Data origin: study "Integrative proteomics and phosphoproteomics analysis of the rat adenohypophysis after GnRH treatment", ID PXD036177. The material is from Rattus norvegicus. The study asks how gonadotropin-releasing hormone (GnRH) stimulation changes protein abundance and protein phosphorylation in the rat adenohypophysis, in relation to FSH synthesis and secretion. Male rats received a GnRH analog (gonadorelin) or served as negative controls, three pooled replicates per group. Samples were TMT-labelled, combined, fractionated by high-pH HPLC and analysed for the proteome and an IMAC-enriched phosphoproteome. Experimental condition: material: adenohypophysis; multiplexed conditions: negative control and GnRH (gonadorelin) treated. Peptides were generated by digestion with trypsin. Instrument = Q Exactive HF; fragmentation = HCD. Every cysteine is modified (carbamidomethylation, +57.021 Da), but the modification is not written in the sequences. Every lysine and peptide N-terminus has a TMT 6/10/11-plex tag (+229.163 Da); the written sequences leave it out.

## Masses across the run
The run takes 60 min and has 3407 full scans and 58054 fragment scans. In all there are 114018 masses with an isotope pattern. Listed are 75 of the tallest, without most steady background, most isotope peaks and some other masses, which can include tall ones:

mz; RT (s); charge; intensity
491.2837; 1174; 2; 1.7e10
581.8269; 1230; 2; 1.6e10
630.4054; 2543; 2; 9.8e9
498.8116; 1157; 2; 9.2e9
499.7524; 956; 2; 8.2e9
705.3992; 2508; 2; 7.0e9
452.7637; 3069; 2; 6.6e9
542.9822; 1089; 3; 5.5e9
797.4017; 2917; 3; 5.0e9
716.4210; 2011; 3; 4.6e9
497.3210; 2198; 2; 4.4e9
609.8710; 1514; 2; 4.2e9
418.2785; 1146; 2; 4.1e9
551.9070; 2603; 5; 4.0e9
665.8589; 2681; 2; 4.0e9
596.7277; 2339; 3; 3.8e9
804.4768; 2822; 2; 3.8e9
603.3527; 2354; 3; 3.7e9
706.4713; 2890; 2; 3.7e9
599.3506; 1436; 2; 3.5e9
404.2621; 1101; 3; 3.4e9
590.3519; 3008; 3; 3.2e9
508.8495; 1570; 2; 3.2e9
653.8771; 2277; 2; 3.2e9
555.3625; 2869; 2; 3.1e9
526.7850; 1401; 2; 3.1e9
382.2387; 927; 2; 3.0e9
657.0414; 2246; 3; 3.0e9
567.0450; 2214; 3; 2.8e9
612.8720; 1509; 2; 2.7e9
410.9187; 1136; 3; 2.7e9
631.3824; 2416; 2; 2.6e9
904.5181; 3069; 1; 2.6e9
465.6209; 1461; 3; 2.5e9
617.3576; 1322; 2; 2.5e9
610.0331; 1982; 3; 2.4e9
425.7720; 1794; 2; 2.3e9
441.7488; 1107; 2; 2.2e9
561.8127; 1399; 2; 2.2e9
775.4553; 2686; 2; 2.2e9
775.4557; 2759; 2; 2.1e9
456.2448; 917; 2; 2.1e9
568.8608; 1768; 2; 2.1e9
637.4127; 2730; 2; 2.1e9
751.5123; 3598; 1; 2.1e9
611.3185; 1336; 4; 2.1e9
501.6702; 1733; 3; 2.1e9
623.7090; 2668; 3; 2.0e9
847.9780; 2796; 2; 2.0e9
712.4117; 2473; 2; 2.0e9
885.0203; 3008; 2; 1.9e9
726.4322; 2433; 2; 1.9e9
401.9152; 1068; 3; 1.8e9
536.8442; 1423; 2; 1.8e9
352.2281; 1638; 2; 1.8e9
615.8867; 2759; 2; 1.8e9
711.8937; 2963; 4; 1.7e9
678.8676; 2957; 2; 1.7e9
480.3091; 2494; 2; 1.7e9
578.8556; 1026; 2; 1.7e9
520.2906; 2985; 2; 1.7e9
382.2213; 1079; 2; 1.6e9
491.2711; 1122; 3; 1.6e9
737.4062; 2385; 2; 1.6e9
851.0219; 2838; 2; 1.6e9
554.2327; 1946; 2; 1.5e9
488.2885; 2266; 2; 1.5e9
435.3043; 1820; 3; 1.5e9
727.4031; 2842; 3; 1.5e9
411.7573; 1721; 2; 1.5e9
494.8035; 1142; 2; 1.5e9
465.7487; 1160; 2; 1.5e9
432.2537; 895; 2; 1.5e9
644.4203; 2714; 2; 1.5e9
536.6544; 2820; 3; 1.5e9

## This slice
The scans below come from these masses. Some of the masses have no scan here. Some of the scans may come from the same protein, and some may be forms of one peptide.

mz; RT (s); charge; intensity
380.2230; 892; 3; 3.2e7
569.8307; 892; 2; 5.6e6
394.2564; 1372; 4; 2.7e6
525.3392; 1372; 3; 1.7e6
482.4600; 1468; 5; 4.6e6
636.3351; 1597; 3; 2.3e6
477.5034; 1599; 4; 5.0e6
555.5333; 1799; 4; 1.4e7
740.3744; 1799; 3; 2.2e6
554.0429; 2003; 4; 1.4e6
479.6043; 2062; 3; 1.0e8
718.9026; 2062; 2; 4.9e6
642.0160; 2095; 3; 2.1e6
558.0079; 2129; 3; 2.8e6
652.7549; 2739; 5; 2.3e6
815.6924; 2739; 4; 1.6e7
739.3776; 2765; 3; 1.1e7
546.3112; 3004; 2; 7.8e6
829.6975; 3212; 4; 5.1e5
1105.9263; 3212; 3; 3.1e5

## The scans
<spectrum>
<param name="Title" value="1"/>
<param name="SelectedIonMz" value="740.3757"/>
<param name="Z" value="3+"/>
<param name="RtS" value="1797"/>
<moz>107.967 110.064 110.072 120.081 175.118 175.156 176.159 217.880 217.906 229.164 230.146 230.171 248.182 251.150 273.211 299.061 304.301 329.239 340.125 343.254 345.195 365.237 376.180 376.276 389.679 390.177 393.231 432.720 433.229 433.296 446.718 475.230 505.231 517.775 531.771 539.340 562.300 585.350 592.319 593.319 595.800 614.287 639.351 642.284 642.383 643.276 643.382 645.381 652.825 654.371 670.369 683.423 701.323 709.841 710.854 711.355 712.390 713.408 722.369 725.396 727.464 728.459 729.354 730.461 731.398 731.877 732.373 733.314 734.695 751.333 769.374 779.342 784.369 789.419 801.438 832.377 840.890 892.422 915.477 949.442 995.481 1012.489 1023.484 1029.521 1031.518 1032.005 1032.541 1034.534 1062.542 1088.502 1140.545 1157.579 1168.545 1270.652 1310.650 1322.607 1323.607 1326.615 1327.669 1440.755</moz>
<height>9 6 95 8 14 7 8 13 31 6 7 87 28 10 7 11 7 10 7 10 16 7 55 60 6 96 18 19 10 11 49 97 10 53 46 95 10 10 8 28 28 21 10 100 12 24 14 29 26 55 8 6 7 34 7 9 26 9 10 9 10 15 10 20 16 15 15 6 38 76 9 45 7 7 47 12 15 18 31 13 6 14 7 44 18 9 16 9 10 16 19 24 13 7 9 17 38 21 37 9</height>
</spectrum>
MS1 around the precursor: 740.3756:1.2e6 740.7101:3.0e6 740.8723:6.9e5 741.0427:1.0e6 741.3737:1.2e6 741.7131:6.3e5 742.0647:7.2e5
Potential peptides:
1. DCHHLGIQNNFDYK - 0.99
Identified fragments: y(1) 376.276; y(2) 539.340; y(3) 654.371; y(4) 801.438; y(5) 915.477; y(6) 1029.521; y(7) 1157.579; y(8) 1270.652; y(9) 1327.669; y(10) 1440.755; y(11)++ 789.419; b(1) 345.195; b(2) 505.231; b(3) 642.284; b(4) 779.342; b(4)++ 390.177; b(5) 892.422; b(5)++ 446.718; b(6) 949.442; b(6)++ 475.230; b(7) 1062.542; b(7)++ 531.771; b(8)++ 595.800; b(9)++ 652.825; b(10)++ 709.841; b(12)++ 840.890; y(6)-NH3 1012.489; y(7)-NH3 1140.545; y(9)-NH3 1310.650; b(10)-NH3++ 701.323; b(12)-NH3++ 832.377; a(3) 614.287; a(7) 1034.534; prec-NH3+++ 734.695; internal HL 251.150; imm. H 110.072; imm. F 120.081; cleaved tag 230.171

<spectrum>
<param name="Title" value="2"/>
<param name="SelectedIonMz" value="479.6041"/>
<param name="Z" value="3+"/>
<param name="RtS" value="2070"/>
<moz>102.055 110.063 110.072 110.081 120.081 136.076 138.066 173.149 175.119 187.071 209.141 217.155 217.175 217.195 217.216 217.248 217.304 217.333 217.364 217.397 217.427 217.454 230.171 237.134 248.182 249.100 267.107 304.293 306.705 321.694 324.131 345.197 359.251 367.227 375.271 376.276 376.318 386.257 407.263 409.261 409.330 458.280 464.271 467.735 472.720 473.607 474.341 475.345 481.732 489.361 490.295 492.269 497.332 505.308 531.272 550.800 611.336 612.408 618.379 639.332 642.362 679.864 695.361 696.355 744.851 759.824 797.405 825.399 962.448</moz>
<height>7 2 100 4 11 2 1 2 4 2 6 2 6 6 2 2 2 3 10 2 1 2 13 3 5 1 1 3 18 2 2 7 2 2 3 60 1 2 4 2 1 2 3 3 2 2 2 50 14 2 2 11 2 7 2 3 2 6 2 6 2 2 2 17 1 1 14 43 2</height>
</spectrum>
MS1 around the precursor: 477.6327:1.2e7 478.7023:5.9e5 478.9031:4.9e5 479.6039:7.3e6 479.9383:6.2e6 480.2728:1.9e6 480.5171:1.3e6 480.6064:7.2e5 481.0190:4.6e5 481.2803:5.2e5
Potential peptides:
1. DFFGEHVK - 0.99
Identified fragments: y(1) 376.276; y(2) 475.345; y(3) 612.408; y(3)++ 306.705; b(1) 345.197; b(2) 492.269; b(3) 639.332; b(4) 696.355; b(5) 825.399; b(6) 962.448; b(6)++ 481.732; b(7)++ 531.272; y(1)-NH3 359.251; b(6)-H2O++ 472.720; a(2) 464.271; a(3) 611.336; a(5) 797.405; internal GE 187.071; internal HV-CO 209.141; internal HV 237.134; internal EH-H2O 249.100; internal EH 267.107; internal GEH 324.131; imm. E 102.055; imm. H 110.072; imm. F 120.081; cleaved tag 230.171

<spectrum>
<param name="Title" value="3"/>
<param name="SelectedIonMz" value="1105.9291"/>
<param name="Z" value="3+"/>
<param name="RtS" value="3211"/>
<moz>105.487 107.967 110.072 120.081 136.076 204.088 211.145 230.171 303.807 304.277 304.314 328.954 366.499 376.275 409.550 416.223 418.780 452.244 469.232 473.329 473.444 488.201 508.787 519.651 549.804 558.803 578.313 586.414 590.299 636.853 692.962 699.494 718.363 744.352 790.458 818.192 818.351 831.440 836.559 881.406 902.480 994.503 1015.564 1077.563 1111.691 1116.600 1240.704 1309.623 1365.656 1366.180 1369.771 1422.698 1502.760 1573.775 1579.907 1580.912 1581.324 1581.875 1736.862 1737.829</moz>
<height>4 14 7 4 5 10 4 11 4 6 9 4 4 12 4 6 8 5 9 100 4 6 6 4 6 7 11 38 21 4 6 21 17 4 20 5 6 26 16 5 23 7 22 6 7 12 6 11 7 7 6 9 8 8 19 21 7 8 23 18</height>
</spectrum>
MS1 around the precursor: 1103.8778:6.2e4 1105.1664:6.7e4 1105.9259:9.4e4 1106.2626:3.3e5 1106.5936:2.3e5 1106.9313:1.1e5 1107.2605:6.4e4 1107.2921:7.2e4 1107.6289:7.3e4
Potential peptides:
1. SGTDGAIALTGVDDAYPLEEFQHLLPK - 0.99
Identified fragments: y(1) 376.275; y(2) 473.329; y(3) 586.414; y(4) 699.494; y(5) 836.559; y(5)++ 418.780; y(7) 1111.691; y(9) 1369.771; y(11) 1579.907; y(11)++ 790.458; b(4) 590.299; b(6) 718.363; b(7) 831.440; b(8) 902.480; b(9) 1015.564; b(10) 1116.600; b(14) 1502.760; b(15) 1573.775; b(16) 1736.862; b(24)++ 1365.656; internal PL 211.145; internal PLEE 469.232; imm. H 110.072; imm. F 120.081; imm. Y 136.076; cleaved tag 230.171; y(11) M+1 1580.912

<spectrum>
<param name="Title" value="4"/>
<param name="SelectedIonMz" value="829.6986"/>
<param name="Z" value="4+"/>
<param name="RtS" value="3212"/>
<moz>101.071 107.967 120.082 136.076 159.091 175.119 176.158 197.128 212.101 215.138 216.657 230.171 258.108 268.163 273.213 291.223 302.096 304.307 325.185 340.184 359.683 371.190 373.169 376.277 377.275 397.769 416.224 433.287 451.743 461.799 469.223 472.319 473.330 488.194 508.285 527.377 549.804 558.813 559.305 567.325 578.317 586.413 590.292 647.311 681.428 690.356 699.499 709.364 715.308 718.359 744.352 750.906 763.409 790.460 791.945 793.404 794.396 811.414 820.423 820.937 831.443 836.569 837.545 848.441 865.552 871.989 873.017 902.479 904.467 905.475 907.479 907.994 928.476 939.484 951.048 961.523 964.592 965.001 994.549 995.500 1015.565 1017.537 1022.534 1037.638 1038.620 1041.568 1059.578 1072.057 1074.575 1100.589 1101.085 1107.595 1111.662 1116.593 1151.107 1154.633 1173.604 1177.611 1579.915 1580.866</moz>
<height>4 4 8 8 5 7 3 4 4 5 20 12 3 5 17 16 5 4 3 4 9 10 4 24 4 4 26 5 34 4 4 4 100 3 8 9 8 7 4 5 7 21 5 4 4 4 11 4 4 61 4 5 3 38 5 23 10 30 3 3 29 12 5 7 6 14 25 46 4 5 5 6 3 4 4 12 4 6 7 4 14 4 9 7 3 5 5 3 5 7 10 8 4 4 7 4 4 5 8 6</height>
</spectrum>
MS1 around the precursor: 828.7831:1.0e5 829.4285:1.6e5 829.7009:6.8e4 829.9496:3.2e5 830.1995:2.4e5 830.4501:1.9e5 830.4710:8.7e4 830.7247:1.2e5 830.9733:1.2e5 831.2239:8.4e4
Same neutral mass as scan 3, at another charge and at about the same time. Recurring here: scan 3's b(9), y(1), y(2), y(3), y(4), y(5), y(11) and y(11)++.
Potential peptides:
1. SGTDGAIALTGVDDAYPLEEFQHLLPK - 0.99
Identified fragments: y(1) 376.277; y(2) 473.330; y(3) 586.413; y(4) 699.499; y(5) 836.569; y(11) 1579.915; y(11)++ 790.460; y(12)++ 871.989; y(15)++ 1022.534; y(16)++ 1072.057; y(17)++ 1100.589; y(18)++ 1151.107; b(4) 590.292; b(6) 718.359; b(7) 831.443; b(8) 902.479; b(9) 1015.565; internal LT-H2O 197.128; internal LT 215.138; imm. Q 101.071; imm. F 120.082; imm. Y 136.076; cleaved tag 230.171; y(17)++ M+1 1101.085

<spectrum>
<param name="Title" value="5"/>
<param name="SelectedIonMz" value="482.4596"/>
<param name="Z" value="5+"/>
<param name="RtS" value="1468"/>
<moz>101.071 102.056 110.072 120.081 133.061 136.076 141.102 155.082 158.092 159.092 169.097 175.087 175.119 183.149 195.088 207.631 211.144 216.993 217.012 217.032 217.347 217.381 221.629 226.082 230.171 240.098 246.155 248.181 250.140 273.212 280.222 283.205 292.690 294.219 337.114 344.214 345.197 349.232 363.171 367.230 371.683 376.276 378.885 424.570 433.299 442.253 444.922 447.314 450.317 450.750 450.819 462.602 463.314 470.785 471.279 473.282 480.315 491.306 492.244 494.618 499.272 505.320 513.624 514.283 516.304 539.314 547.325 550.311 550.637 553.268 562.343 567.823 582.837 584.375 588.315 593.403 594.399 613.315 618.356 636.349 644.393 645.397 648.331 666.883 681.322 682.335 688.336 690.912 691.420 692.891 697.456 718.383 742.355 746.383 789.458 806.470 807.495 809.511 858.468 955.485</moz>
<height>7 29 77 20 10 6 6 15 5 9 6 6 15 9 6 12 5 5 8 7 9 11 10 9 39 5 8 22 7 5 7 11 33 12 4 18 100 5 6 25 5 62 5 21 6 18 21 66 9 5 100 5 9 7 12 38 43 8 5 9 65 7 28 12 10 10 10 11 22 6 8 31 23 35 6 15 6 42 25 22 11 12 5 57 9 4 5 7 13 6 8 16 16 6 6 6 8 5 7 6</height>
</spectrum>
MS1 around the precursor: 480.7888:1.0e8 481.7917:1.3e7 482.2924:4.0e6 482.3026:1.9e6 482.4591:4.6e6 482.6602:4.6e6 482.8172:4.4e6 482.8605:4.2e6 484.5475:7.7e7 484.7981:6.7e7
Potential peptides:
1. DPGNEQGPIHGHGWLHAK - 0.99
Identified fragments: y(1) 376.276; y(2) 447.314; y(3) 584.375; y(3)++ 292.690; y(4) 697.456; y(4)++ 349.232; y(6)++ 470.785; y(7)++ 539.314; y(8)++ 567.823; y(8)+++ 378.885; y(9)++ 636.349; y(9)+++ 424.570; y(10)++ 692.891; y(11)+++ 494.618; y(12)+++ 513.624; b(1) 345.197; b(2) 442.253; b(3) 499.272; b(4) 613.315; b(5) 742.355; a(3) 471.279; internal PG 155.082; internal PI-CO 183.149; internal HG 195.088; internal PI 211.144; imm. Q 101.071; imm. E 102.056; imm. H 110.072; imm. W 159.092; cleaved tag 230.171

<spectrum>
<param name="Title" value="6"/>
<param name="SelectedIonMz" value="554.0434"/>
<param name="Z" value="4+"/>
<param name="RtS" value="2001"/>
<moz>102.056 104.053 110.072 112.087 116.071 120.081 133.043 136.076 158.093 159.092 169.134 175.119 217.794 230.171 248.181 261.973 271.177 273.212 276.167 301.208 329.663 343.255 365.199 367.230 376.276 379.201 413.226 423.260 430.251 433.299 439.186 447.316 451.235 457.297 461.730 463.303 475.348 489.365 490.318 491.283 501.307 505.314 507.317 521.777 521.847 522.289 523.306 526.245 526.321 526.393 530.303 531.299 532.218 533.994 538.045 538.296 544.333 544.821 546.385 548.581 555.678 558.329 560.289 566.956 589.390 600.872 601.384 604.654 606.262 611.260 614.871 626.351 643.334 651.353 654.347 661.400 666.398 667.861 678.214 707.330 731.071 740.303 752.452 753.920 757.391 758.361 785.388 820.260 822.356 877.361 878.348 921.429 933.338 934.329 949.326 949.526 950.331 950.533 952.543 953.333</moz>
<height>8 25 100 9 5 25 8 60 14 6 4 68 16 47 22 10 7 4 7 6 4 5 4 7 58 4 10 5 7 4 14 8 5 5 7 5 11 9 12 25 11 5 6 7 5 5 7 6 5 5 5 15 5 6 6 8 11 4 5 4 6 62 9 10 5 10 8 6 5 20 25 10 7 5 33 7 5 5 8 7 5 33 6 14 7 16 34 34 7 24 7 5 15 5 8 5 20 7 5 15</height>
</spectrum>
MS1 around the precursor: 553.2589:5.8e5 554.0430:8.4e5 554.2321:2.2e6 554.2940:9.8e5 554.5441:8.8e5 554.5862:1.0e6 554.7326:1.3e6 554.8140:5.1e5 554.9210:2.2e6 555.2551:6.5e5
Potential peptides:
1. EKEVGNLYDM[Oxidation]FHTR - 0.99
Identified fragments: y(1) 175.119; y(2) 276.167; y(3) 413.226; y(4) 560.289; y(5) 707.330; y(6) 822.356; b(3)++ 423.260; b(5)++ 501.307; b(6)++ 558.329; b(7)++ 614.871; b(9)++ 753.920; y(1)-NH3 158.093; y(5)-CH4SO 643.334; y(6)-CH4SO 758.361; y(7)-CH4SO 921.429; prec-CH4SO++++ 538.045; imm. E 102.056; imm. M 104.053; imm. H 110.072; imm. R-NH3 112.087; imm. F 120.081; imm. Y 136.076; cleaved tag 230.171; prec-CH4SO++++ M+1 538.296

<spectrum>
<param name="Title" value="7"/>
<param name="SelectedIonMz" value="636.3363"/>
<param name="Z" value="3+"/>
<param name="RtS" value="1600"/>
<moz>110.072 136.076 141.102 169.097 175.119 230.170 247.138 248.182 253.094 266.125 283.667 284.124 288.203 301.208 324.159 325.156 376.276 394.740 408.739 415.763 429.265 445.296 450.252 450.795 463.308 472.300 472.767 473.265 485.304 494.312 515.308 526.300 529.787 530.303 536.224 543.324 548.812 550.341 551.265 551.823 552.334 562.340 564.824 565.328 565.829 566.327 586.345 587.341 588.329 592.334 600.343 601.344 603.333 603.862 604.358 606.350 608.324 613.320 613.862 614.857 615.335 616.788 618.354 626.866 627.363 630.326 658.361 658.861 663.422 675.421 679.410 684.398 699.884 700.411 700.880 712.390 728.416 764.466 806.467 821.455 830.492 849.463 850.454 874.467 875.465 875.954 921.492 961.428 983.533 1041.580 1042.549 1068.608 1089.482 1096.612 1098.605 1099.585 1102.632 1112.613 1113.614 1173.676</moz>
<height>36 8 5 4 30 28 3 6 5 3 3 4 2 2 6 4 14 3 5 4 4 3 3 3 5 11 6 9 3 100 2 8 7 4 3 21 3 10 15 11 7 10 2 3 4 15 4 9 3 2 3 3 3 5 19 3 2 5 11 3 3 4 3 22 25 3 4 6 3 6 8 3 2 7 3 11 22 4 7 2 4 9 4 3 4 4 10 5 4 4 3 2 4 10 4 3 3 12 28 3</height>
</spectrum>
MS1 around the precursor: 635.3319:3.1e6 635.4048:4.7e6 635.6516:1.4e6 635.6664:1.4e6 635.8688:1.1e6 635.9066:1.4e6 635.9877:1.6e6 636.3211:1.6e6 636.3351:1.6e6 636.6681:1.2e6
Potential peptides:
1. GYYVHHDMLGEK - 0.99
Identified fragments: y(1) 376.276; y(3) 562.340; y(4) 675.421; y(5) 806.467; y(6) 921.492; y(7)++ 529.787; b(2) 450.252; b(3) 613.320; b(4) 712.390; b(7)++ 551.265; b(8)++ 616.788; prec-H2O+++ 630.326; imm. H 110.072; imm. Y 136.076; cleaved tag 230.170

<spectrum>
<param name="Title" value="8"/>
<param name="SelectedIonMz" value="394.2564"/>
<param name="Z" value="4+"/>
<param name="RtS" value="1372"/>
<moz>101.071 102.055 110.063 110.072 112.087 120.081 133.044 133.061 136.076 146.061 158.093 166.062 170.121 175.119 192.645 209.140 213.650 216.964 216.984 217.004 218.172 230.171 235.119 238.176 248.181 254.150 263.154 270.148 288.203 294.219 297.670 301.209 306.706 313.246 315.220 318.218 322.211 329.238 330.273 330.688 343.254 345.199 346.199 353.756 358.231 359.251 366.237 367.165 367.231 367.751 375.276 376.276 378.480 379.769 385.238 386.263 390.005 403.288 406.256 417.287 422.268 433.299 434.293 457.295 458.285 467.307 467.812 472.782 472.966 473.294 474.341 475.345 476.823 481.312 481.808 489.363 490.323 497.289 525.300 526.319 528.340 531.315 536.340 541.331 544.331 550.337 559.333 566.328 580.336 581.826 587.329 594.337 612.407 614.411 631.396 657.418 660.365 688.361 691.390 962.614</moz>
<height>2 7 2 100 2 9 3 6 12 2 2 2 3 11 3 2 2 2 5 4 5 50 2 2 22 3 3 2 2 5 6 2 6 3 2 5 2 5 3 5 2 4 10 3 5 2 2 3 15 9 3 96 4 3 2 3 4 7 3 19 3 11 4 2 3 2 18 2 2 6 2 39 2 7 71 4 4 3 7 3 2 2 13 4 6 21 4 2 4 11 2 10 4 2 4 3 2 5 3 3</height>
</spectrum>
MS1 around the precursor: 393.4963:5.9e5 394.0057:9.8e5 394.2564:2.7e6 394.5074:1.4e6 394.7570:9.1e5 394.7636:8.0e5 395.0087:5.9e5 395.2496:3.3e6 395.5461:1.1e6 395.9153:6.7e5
Potential peptides:
1. KFVEHVK - 0.99
Identified fragments: y(1) 376.276; y(2) 475.345; y(2)++ 238.176; y(3) 612.407; y(3)++ 306.706; b(1)++ 294.219; b(2)++ 367.751; b(3)++ 417.287; b(4) 962.614; b(4)++ 481.808; b(5)++ 550.337; b(5)+++ 367.231; y(1)-NH3 359.251; b(4)-NH3++ 473.294; b(5)-H2O++ 541.331; prec-NH3++++ 390.005; imm. E 102.055; imm. H 110.072; imm. F 120.081; cleaved tag 230.171

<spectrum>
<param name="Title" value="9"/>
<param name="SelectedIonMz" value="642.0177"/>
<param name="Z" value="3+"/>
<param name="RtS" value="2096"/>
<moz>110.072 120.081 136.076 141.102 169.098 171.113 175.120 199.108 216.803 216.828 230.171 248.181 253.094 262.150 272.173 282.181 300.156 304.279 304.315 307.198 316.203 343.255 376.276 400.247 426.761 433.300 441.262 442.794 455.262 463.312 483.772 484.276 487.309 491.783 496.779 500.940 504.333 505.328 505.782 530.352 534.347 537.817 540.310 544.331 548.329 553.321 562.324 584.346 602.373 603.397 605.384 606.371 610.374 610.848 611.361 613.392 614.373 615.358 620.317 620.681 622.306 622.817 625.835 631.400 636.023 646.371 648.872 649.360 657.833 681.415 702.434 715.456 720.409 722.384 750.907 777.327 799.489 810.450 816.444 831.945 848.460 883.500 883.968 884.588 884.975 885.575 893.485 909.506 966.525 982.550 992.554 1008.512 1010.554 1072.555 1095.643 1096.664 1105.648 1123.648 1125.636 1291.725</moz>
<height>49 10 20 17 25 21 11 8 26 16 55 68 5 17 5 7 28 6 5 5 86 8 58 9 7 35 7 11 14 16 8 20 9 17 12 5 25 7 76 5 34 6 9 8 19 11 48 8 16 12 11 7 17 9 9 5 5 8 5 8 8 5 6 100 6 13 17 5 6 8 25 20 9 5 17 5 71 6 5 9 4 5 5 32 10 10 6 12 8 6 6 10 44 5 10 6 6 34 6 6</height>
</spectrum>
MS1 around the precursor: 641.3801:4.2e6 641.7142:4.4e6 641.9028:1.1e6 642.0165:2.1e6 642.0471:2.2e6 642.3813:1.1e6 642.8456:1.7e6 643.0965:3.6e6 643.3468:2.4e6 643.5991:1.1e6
Potential peptides:
1. ISTAIHDM[Oxidation]EAFSK - 0.90
Identified fragments: y(1) 376.276; y(2) 463.312; y(3) 610.374; y(4) 681.415; y(5) 810.450; b(1) 343.255; b(4) 602.373; b(5) 715.456; b(6)++ 426.761; b(7)++ 484.276; b(10)++ 657.833; prec-CH4SO+++ 620.681; imm. H 110.072; imm. F 120.081; cleaved tag 230.171

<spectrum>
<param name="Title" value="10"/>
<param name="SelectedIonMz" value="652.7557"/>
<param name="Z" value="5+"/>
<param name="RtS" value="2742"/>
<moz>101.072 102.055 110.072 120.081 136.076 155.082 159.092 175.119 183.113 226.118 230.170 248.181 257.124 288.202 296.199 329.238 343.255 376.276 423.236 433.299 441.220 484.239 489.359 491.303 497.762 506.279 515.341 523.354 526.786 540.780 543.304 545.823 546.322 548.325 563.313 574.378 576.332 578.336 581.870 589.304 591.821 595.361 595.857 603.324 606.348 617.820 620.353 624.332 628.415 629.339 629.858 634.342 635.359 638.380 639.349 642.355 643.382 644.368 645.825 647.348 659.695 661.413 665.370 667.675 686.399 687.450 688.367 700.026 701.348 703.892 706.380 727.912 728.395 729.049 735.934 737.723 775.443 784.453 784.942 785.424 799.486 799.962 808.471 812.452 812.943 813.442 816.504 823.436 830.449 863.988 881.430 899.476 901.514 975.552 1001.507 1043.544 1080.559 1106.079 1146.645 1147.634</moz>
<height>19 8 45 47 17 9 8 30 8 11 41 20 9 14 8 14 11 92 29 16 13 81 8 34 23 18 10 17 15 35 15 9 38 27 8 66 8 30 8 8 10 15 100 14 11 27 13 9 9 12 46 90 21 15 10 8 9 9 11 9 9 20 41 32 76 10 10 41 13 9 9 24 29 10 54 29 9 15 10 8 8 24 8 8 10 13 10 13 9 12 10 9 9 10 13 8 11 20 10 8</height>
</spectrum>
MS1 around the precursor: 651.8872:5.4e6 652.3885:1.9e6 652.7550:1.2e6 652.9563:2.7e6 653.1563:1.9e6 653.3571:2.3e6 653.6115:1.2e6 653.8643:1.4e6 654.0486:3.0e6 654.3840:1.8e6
Potential peptides:
1. LPGHAGSINEVAFHPDEPIILSASSDK - 0.90
Identified fragments: y(1) 376.276; y(2) 491.303; y(3) 578.336; y(4) 665.370; y(6) 823.436; b(1) 343.255; b(10)++ 603.324; b(14)++ 830.449; b(17)+++ 667.675; b(18)+++ 700.026; b(19)++ 1106.079; b(19)+++ 737.723; y(4)-H2O 647.348; imm. E 102.055; imm. H 110.072; imm. F 120.081; cleaved tag 230.170

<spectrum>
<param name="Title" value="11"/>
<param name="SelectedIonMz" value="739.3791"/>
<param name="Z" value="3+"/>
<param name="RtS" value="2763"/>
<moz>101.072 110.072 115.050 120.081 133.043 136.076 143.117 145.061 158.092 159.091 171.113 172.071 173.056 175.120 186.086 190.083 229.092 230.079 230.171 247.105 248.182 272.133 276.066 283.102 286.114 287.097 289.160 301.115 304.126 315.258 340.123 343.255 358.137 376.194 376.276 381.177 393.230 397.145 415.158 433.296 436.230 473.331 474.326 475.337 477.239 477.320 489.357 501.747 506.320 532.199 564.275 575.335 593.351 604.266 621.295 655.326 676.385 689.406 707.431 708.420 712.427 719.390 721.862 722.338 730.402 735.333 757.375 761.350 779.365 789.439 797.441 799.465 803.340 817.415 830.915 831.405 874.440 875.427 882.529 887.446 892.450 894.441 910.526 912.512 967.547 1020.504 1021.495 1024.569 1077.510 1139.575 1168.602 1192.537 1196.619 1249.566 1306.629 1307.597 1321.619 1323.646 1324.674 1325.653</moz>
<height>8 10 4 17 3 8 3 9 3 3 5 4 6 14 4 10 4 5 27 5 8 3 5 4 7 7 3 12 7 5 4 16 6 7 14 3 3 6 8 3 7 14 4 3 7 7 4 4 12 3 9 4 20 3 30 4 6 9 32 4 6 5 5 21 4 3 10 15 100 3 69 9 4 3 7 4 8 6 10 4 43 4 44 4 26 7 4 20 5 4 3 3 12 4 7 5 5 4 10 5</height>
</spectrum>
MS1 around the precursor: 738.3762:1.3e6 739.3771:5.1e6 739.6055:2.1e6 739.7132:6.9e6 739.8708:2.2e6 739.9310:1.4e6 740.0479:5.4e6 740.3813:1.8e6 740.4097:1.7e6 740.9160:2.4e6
Potential peptides:
1. IYSFGLGGN[Deamidated]GQLGTGSTSNR - 0.95
Identified fragments: y(1) 175.120; y(2) 289.160; y(3) 376.194; y(4) 477.239; y(5) 564.275; y(6) 621.295; y(7) 722.338; y(8) 779.365; y(9) 892.450; y(10) 1020.504; y(13) 1249.566; b(1) 343.255; b(2) 506.320; b(3) 593.351; b(5) 797.441; b(6) 910.526; b(7) 967.547; b(8) 1024.569; b(10) 1196.619; b(11) 1324.674; y(1)-NH3 158.092; y(2)-NH3 272.133; y(6)-NH3 604.266; y(8)-H2O 761.350; y(8)-H2O++ 381.177; y(9)-H2O 874.440; y(9)-NH3 875.427; y(10)-H2O++ 501.747; b(3)-H2O 575.335; a(1) 315.258; a(6) 882.529; internal GG 115.050; internal GL-CO 143.117; internal GS 145.061; internal GL 171.113; internal GN[Deamidated] 173.056; internal GQ 186.086; internal GGN[Deamidated] 230.079; internal GGN[Deamidated]G 287.097; internal N[Deamidated]GQ 301.115; internal GN[Deamidated]GQ 358.137; imm. Q 101.072; imm. F 120.081; imm. Y 136.076; cleaved tag 230.171

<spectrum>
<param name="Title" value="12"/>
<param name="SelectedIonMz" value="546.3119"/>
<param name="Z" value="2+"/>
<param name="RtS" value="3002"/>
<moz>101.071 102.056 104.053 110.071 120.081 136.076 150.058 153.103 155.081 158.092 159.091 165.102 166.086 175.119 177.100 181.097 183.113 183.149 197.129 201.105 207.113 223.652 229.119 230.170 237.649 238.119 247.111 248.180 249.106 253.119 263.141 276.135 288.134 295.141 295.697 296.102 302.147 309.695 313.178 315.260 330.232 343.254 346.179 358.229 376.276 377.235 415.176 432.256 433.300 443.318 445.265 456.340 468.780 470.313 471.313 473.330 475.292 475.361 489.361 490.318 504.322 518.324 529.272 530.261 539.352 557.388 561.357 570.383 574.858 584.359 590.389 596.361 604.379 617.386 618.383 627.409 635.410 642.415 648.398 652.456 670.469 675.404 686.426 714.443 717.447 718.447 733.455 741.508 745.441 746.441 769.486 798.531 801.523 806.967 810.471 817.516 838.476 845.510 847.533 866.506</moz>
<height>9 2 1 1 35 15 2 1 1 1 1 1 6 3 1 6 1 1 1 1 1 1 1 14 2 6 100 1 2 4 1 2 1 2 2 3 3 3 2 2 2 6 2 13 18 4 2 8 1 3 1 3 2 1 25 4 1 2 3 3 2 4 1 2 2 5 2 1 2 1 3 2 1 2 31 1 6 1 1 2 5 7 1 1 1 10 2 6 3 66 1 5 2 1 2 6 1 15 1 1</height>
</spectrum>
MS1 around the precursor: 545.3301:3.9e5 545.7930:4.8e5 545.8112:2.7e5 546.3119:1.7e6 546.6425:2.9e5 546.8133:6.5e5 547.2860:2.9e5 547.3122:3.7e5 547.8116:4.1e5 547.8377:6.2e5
Potential peptides:
1. QLFQVPM - 0.95
Identified fragments: y(1) 150.058; y(2) 247.111; y(3) 346.179; b(1) 358.229; b(2) 471.313; b(3) 618.383; b(4) 746.441; b(5) 845.510; a(1) 330.232; a(2) 443.318; a(3) 590.389; a(4) 718.447; a(5) 817.516; internal VP 197.129; internal FQ 276.135; imm. Q 101.071; imm. M 104.053; imm. F 120.081; cleaved tag 230.170

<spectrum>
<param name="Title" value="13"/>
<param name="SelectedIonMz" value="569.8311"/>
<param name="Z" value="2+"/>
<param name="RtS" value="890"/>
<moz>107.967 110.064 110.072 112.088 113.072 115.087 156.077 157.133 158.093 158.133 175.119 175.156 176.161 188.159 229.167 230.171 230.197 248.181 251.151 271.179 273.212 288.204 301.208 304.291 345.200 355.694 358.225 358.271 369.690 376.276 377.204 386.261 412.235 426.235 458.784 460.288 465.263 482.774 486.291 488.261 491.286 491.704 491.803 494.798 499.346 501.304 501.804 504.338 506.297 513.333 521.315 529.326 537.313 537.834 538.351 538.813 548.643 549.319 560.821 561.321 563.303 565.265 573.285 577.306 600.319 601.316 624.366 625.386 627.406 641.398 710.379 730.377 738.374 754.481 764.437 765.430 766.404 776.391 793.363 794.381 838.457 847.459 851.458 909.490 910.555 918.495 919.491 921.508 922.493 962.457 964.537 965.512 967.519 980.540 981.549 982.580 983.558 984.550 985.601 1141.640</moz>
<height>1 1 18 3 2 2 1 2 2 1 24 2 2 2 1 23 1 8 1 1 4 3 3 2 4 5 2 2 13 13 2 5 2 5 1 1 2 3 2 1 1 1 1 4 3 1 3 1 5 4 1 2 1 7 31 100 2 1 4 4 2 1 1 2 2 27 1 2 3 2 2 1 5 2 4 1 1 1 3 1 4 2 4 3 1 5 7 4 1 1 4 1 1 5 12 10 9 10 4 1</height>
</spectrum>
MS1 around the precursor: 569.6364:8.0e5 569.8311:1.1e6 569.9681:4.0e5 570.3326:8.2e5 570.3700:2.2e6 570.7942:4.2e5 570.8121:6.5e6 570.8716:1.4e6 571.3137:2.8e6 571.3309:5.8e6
Potential peptides:
1. AGQDHLLR - 0.99
Identified fragments: y(1) 175.119; y(2) 288.204; y(4) 538.351; y(7) 838.457; b(1) 301.208; b(2) 358.225; b(3) 486.291; b(4) 601.316; b(5) 738.374; b(5)++ 369.690; b(6) 851.458; b(6)++ 426.235; b(7) 964.537; b(7)++ 482.774; y(1)-NH3 158.093; y(2)-NH3 271.179; y(4)-NH3 521.315; a(1) 273.212; a(5) 710.379; prec-H2O++ 560.821; prec-NH3++ 561.321; imm. H 110.072; imm. R-NH3 112.088; cleaved tag 230.171

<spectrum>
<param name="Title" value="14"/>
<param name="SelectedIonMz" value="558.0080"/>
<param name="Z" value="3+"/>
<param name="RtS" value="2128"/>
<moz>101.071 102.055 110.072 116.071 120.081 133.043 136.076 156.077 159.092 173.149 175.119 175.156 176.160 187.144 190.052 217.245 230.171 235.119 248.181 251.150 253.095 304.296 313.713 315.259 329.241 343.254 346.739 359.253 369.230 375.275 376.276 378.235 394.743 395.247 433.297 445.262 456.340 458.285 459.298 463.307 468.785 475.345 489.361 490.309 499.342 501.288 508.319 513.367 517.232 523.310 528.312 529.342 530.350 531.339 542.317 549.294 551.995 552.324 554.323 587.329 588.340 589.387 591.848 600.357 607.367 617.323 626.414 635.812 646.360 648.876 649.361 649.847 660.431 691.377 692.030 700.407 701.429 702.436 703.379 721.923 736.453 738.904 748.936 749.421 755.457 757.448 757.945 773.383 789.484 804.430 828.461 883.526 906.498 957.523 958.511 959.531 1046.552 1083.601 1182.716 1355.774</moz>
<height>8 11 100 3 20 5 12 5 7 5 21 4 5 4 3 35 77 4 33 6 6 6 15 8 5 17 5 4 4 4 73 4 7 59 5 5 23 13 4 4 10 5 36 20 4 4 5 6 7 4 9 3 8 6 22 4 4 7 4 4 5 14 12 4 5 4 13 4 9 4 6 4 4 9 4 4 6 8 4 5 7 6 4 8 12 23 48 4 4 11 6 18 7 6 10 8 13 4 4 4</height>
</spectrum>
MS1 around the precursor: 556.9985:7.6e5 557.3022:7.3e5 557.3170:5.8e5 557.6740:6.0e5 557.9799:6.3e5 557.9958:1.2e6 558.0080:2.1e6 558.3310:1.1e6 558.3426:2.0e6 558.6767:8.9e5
Potential peptides:
1. KSDFFVNK - 0.95
Identified fragments: y(1) 376.276; y(3) 589.387; y(4) 736.453; y(5) 883.526; b(3) 789.484; b(3)++ 395.247; b(4)++ 468.785; b(5)++ 542.317; b(6)++ 591.848; b(7)++ 648.876; y(1)-NH3 359.253; prec-H2O+++ 551.995; prec-NH3+++ 552.324; imm. F 120.081; cleaved tag 230.171

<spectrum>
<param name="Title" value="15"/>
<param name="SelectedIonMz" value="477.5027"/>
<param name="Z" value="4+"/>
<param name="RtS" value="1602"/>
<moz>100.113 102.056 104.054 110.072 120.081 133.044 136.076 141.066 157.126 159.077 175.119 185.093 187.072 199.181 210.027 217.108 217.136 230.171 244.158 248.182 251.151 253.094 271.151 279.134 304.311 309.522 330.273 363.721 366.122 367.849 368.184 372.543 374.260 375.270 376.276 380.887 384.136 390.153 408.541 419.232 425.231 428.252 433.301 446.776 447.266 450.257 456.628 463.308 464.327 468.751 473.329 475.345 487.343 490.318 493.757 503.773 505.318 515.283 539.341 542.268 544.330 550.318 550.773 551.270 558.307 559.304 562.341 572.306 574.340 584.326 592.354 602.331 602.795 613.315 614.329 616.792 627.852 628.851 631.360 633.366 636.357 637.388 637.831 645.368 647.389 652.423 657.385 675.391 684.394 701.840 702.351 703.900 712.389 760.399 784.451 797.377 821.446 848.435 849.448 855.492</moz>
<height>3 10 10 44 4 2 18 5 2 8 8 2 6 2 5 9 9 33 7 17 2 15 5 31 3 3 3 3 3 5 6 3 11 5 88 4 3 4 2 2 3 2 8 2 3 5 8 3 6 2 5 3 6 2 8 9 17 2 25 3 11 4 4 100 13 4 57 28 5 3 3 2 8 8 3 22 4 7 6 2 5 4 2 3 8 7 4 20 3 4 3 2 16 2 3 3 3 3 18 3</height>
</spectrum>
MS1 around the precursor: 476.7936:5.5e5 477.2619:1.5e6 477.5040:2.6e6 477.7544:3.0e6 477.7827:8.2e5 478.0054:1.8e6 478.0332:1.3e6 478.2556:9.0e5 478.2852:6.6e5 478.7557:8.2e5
Same neutral mass as scan 7, in a different charge state and at about the same time. The peaks in common include that scan's b(2), b(3), b(4), b(7)++, b(8)++, y(1) and y(3).
Potential peptides:
1. GYYVHHDMLGEK - 0.99
Identified fragments: y(1) 376.276; y(2) 505.318; y(3) 562.341; b(2) 450.257; b(3) 613.315; b(4) 712.389; b(5) 849.448; b(5)++ 425.231; b(6)++ 493.757; b(7)++ 551.270; b(7)+++ 367.849; b(8)++ 616.792; b(10)++ 701.840; y(2)-H2O++ 244.158; y(3)-H2O 544.330; b(7)-H2O++ 542.268; a(4) 684.394; internal GE-CO 159.077; internal GE 187.072; internal HD 253.094; internal HDM 384.136; internal HHD 390.153; imm. E 102.056; imm. M 104.054; imm. H 110.072; imm. Y 136.076; cleaved tag 230.171; b(7)+++ M+1 368.184

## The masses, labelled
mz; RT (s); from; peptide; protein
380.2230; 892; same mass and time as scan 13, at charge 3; AGQDHLLR; Uap1l1
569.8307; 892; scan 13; AGQDHLLR; Uap1l1
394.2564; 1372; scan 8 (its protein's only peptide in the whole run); KFVEHVK; Ciz1 (rests on one peptide)
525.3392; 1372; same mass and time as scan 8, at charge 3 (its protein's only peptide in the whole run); KFVEHVK; Ciz1 (rests on one peptide)
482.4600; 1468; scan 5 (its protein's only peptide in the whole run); DPGNEQGPIHGHGWLHAK; Kng1 (rests on one peptide)
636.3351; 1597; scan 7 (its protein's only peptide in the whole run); GYYVHHDMLGEK; Ndufaf7 (rests on one peptide)
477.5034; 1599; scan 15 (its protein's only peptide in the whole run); GYYVHHDMLGEK; Ndufaf7 (rests on one peptide)
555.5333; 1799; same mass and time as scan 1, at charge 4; DCHHLGIQNNFDYK; Samhd1
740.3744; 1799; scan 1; DCHHLGIQNNFDYK; Samhd1
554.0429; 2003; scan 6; EKEVGNLYDM[Oxidation]FHTR; Samhd1
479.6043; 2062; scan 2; DFFGEHVK; Gstk1
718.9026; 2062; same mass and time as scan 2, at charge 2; DFFGEHVK; Gstk1
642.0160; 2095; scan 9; ISTAIHDM[Oxidation]EAFSK; Samhd1
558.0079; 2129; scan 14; KSDFFVNK; Herc4
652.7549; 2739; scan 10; LPGHAGSINEVAFHPDEPIILSASSDK; Snrnp40
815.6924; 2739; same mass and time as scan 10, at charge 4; LPGHAGSINEVAFHPDEPIILSASSDK; Snrnp40
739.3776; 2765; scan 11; IYSFGLGGN[Deamidated]GQLGTGSTSNR; Herc4
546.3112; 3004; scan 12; QLFQVPM; Gstk1
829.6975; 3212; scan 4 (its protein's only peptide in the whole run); SGTDGAIALTGVDDAYPLEEFQHLLPK; Xpnpep3 (rests on one peptide)
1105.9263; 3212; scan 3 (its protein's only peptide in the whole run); SGTDGAIALTGVDDAYPLEEFQHLLPK; Xpnpep3 (rests on one peptide)

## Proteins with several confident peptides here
- Scans 1, 6 and 9: 3 peptides of Deoxynucleoside triphosphate triphosphohydrolase SAMHD1 (Samhd1, D3Z898). These scans cover residues 318-331, 358-371 and 414-426 of its 620 residues.
- Scans 2 and 12: 2 peptides of Glutathione S-transferase kappa 1 (Gstk1, P24473). These scans cover residues 75-81 and 86-93 of its 226 residues.
- Scans 11 and 14: 2 peptides of Probable E3 ubiquitin-protein ligase HERC4 (Herc4, Q5PQN1). These scans cover residues 27-34 and 316-335 of its 1057 residues.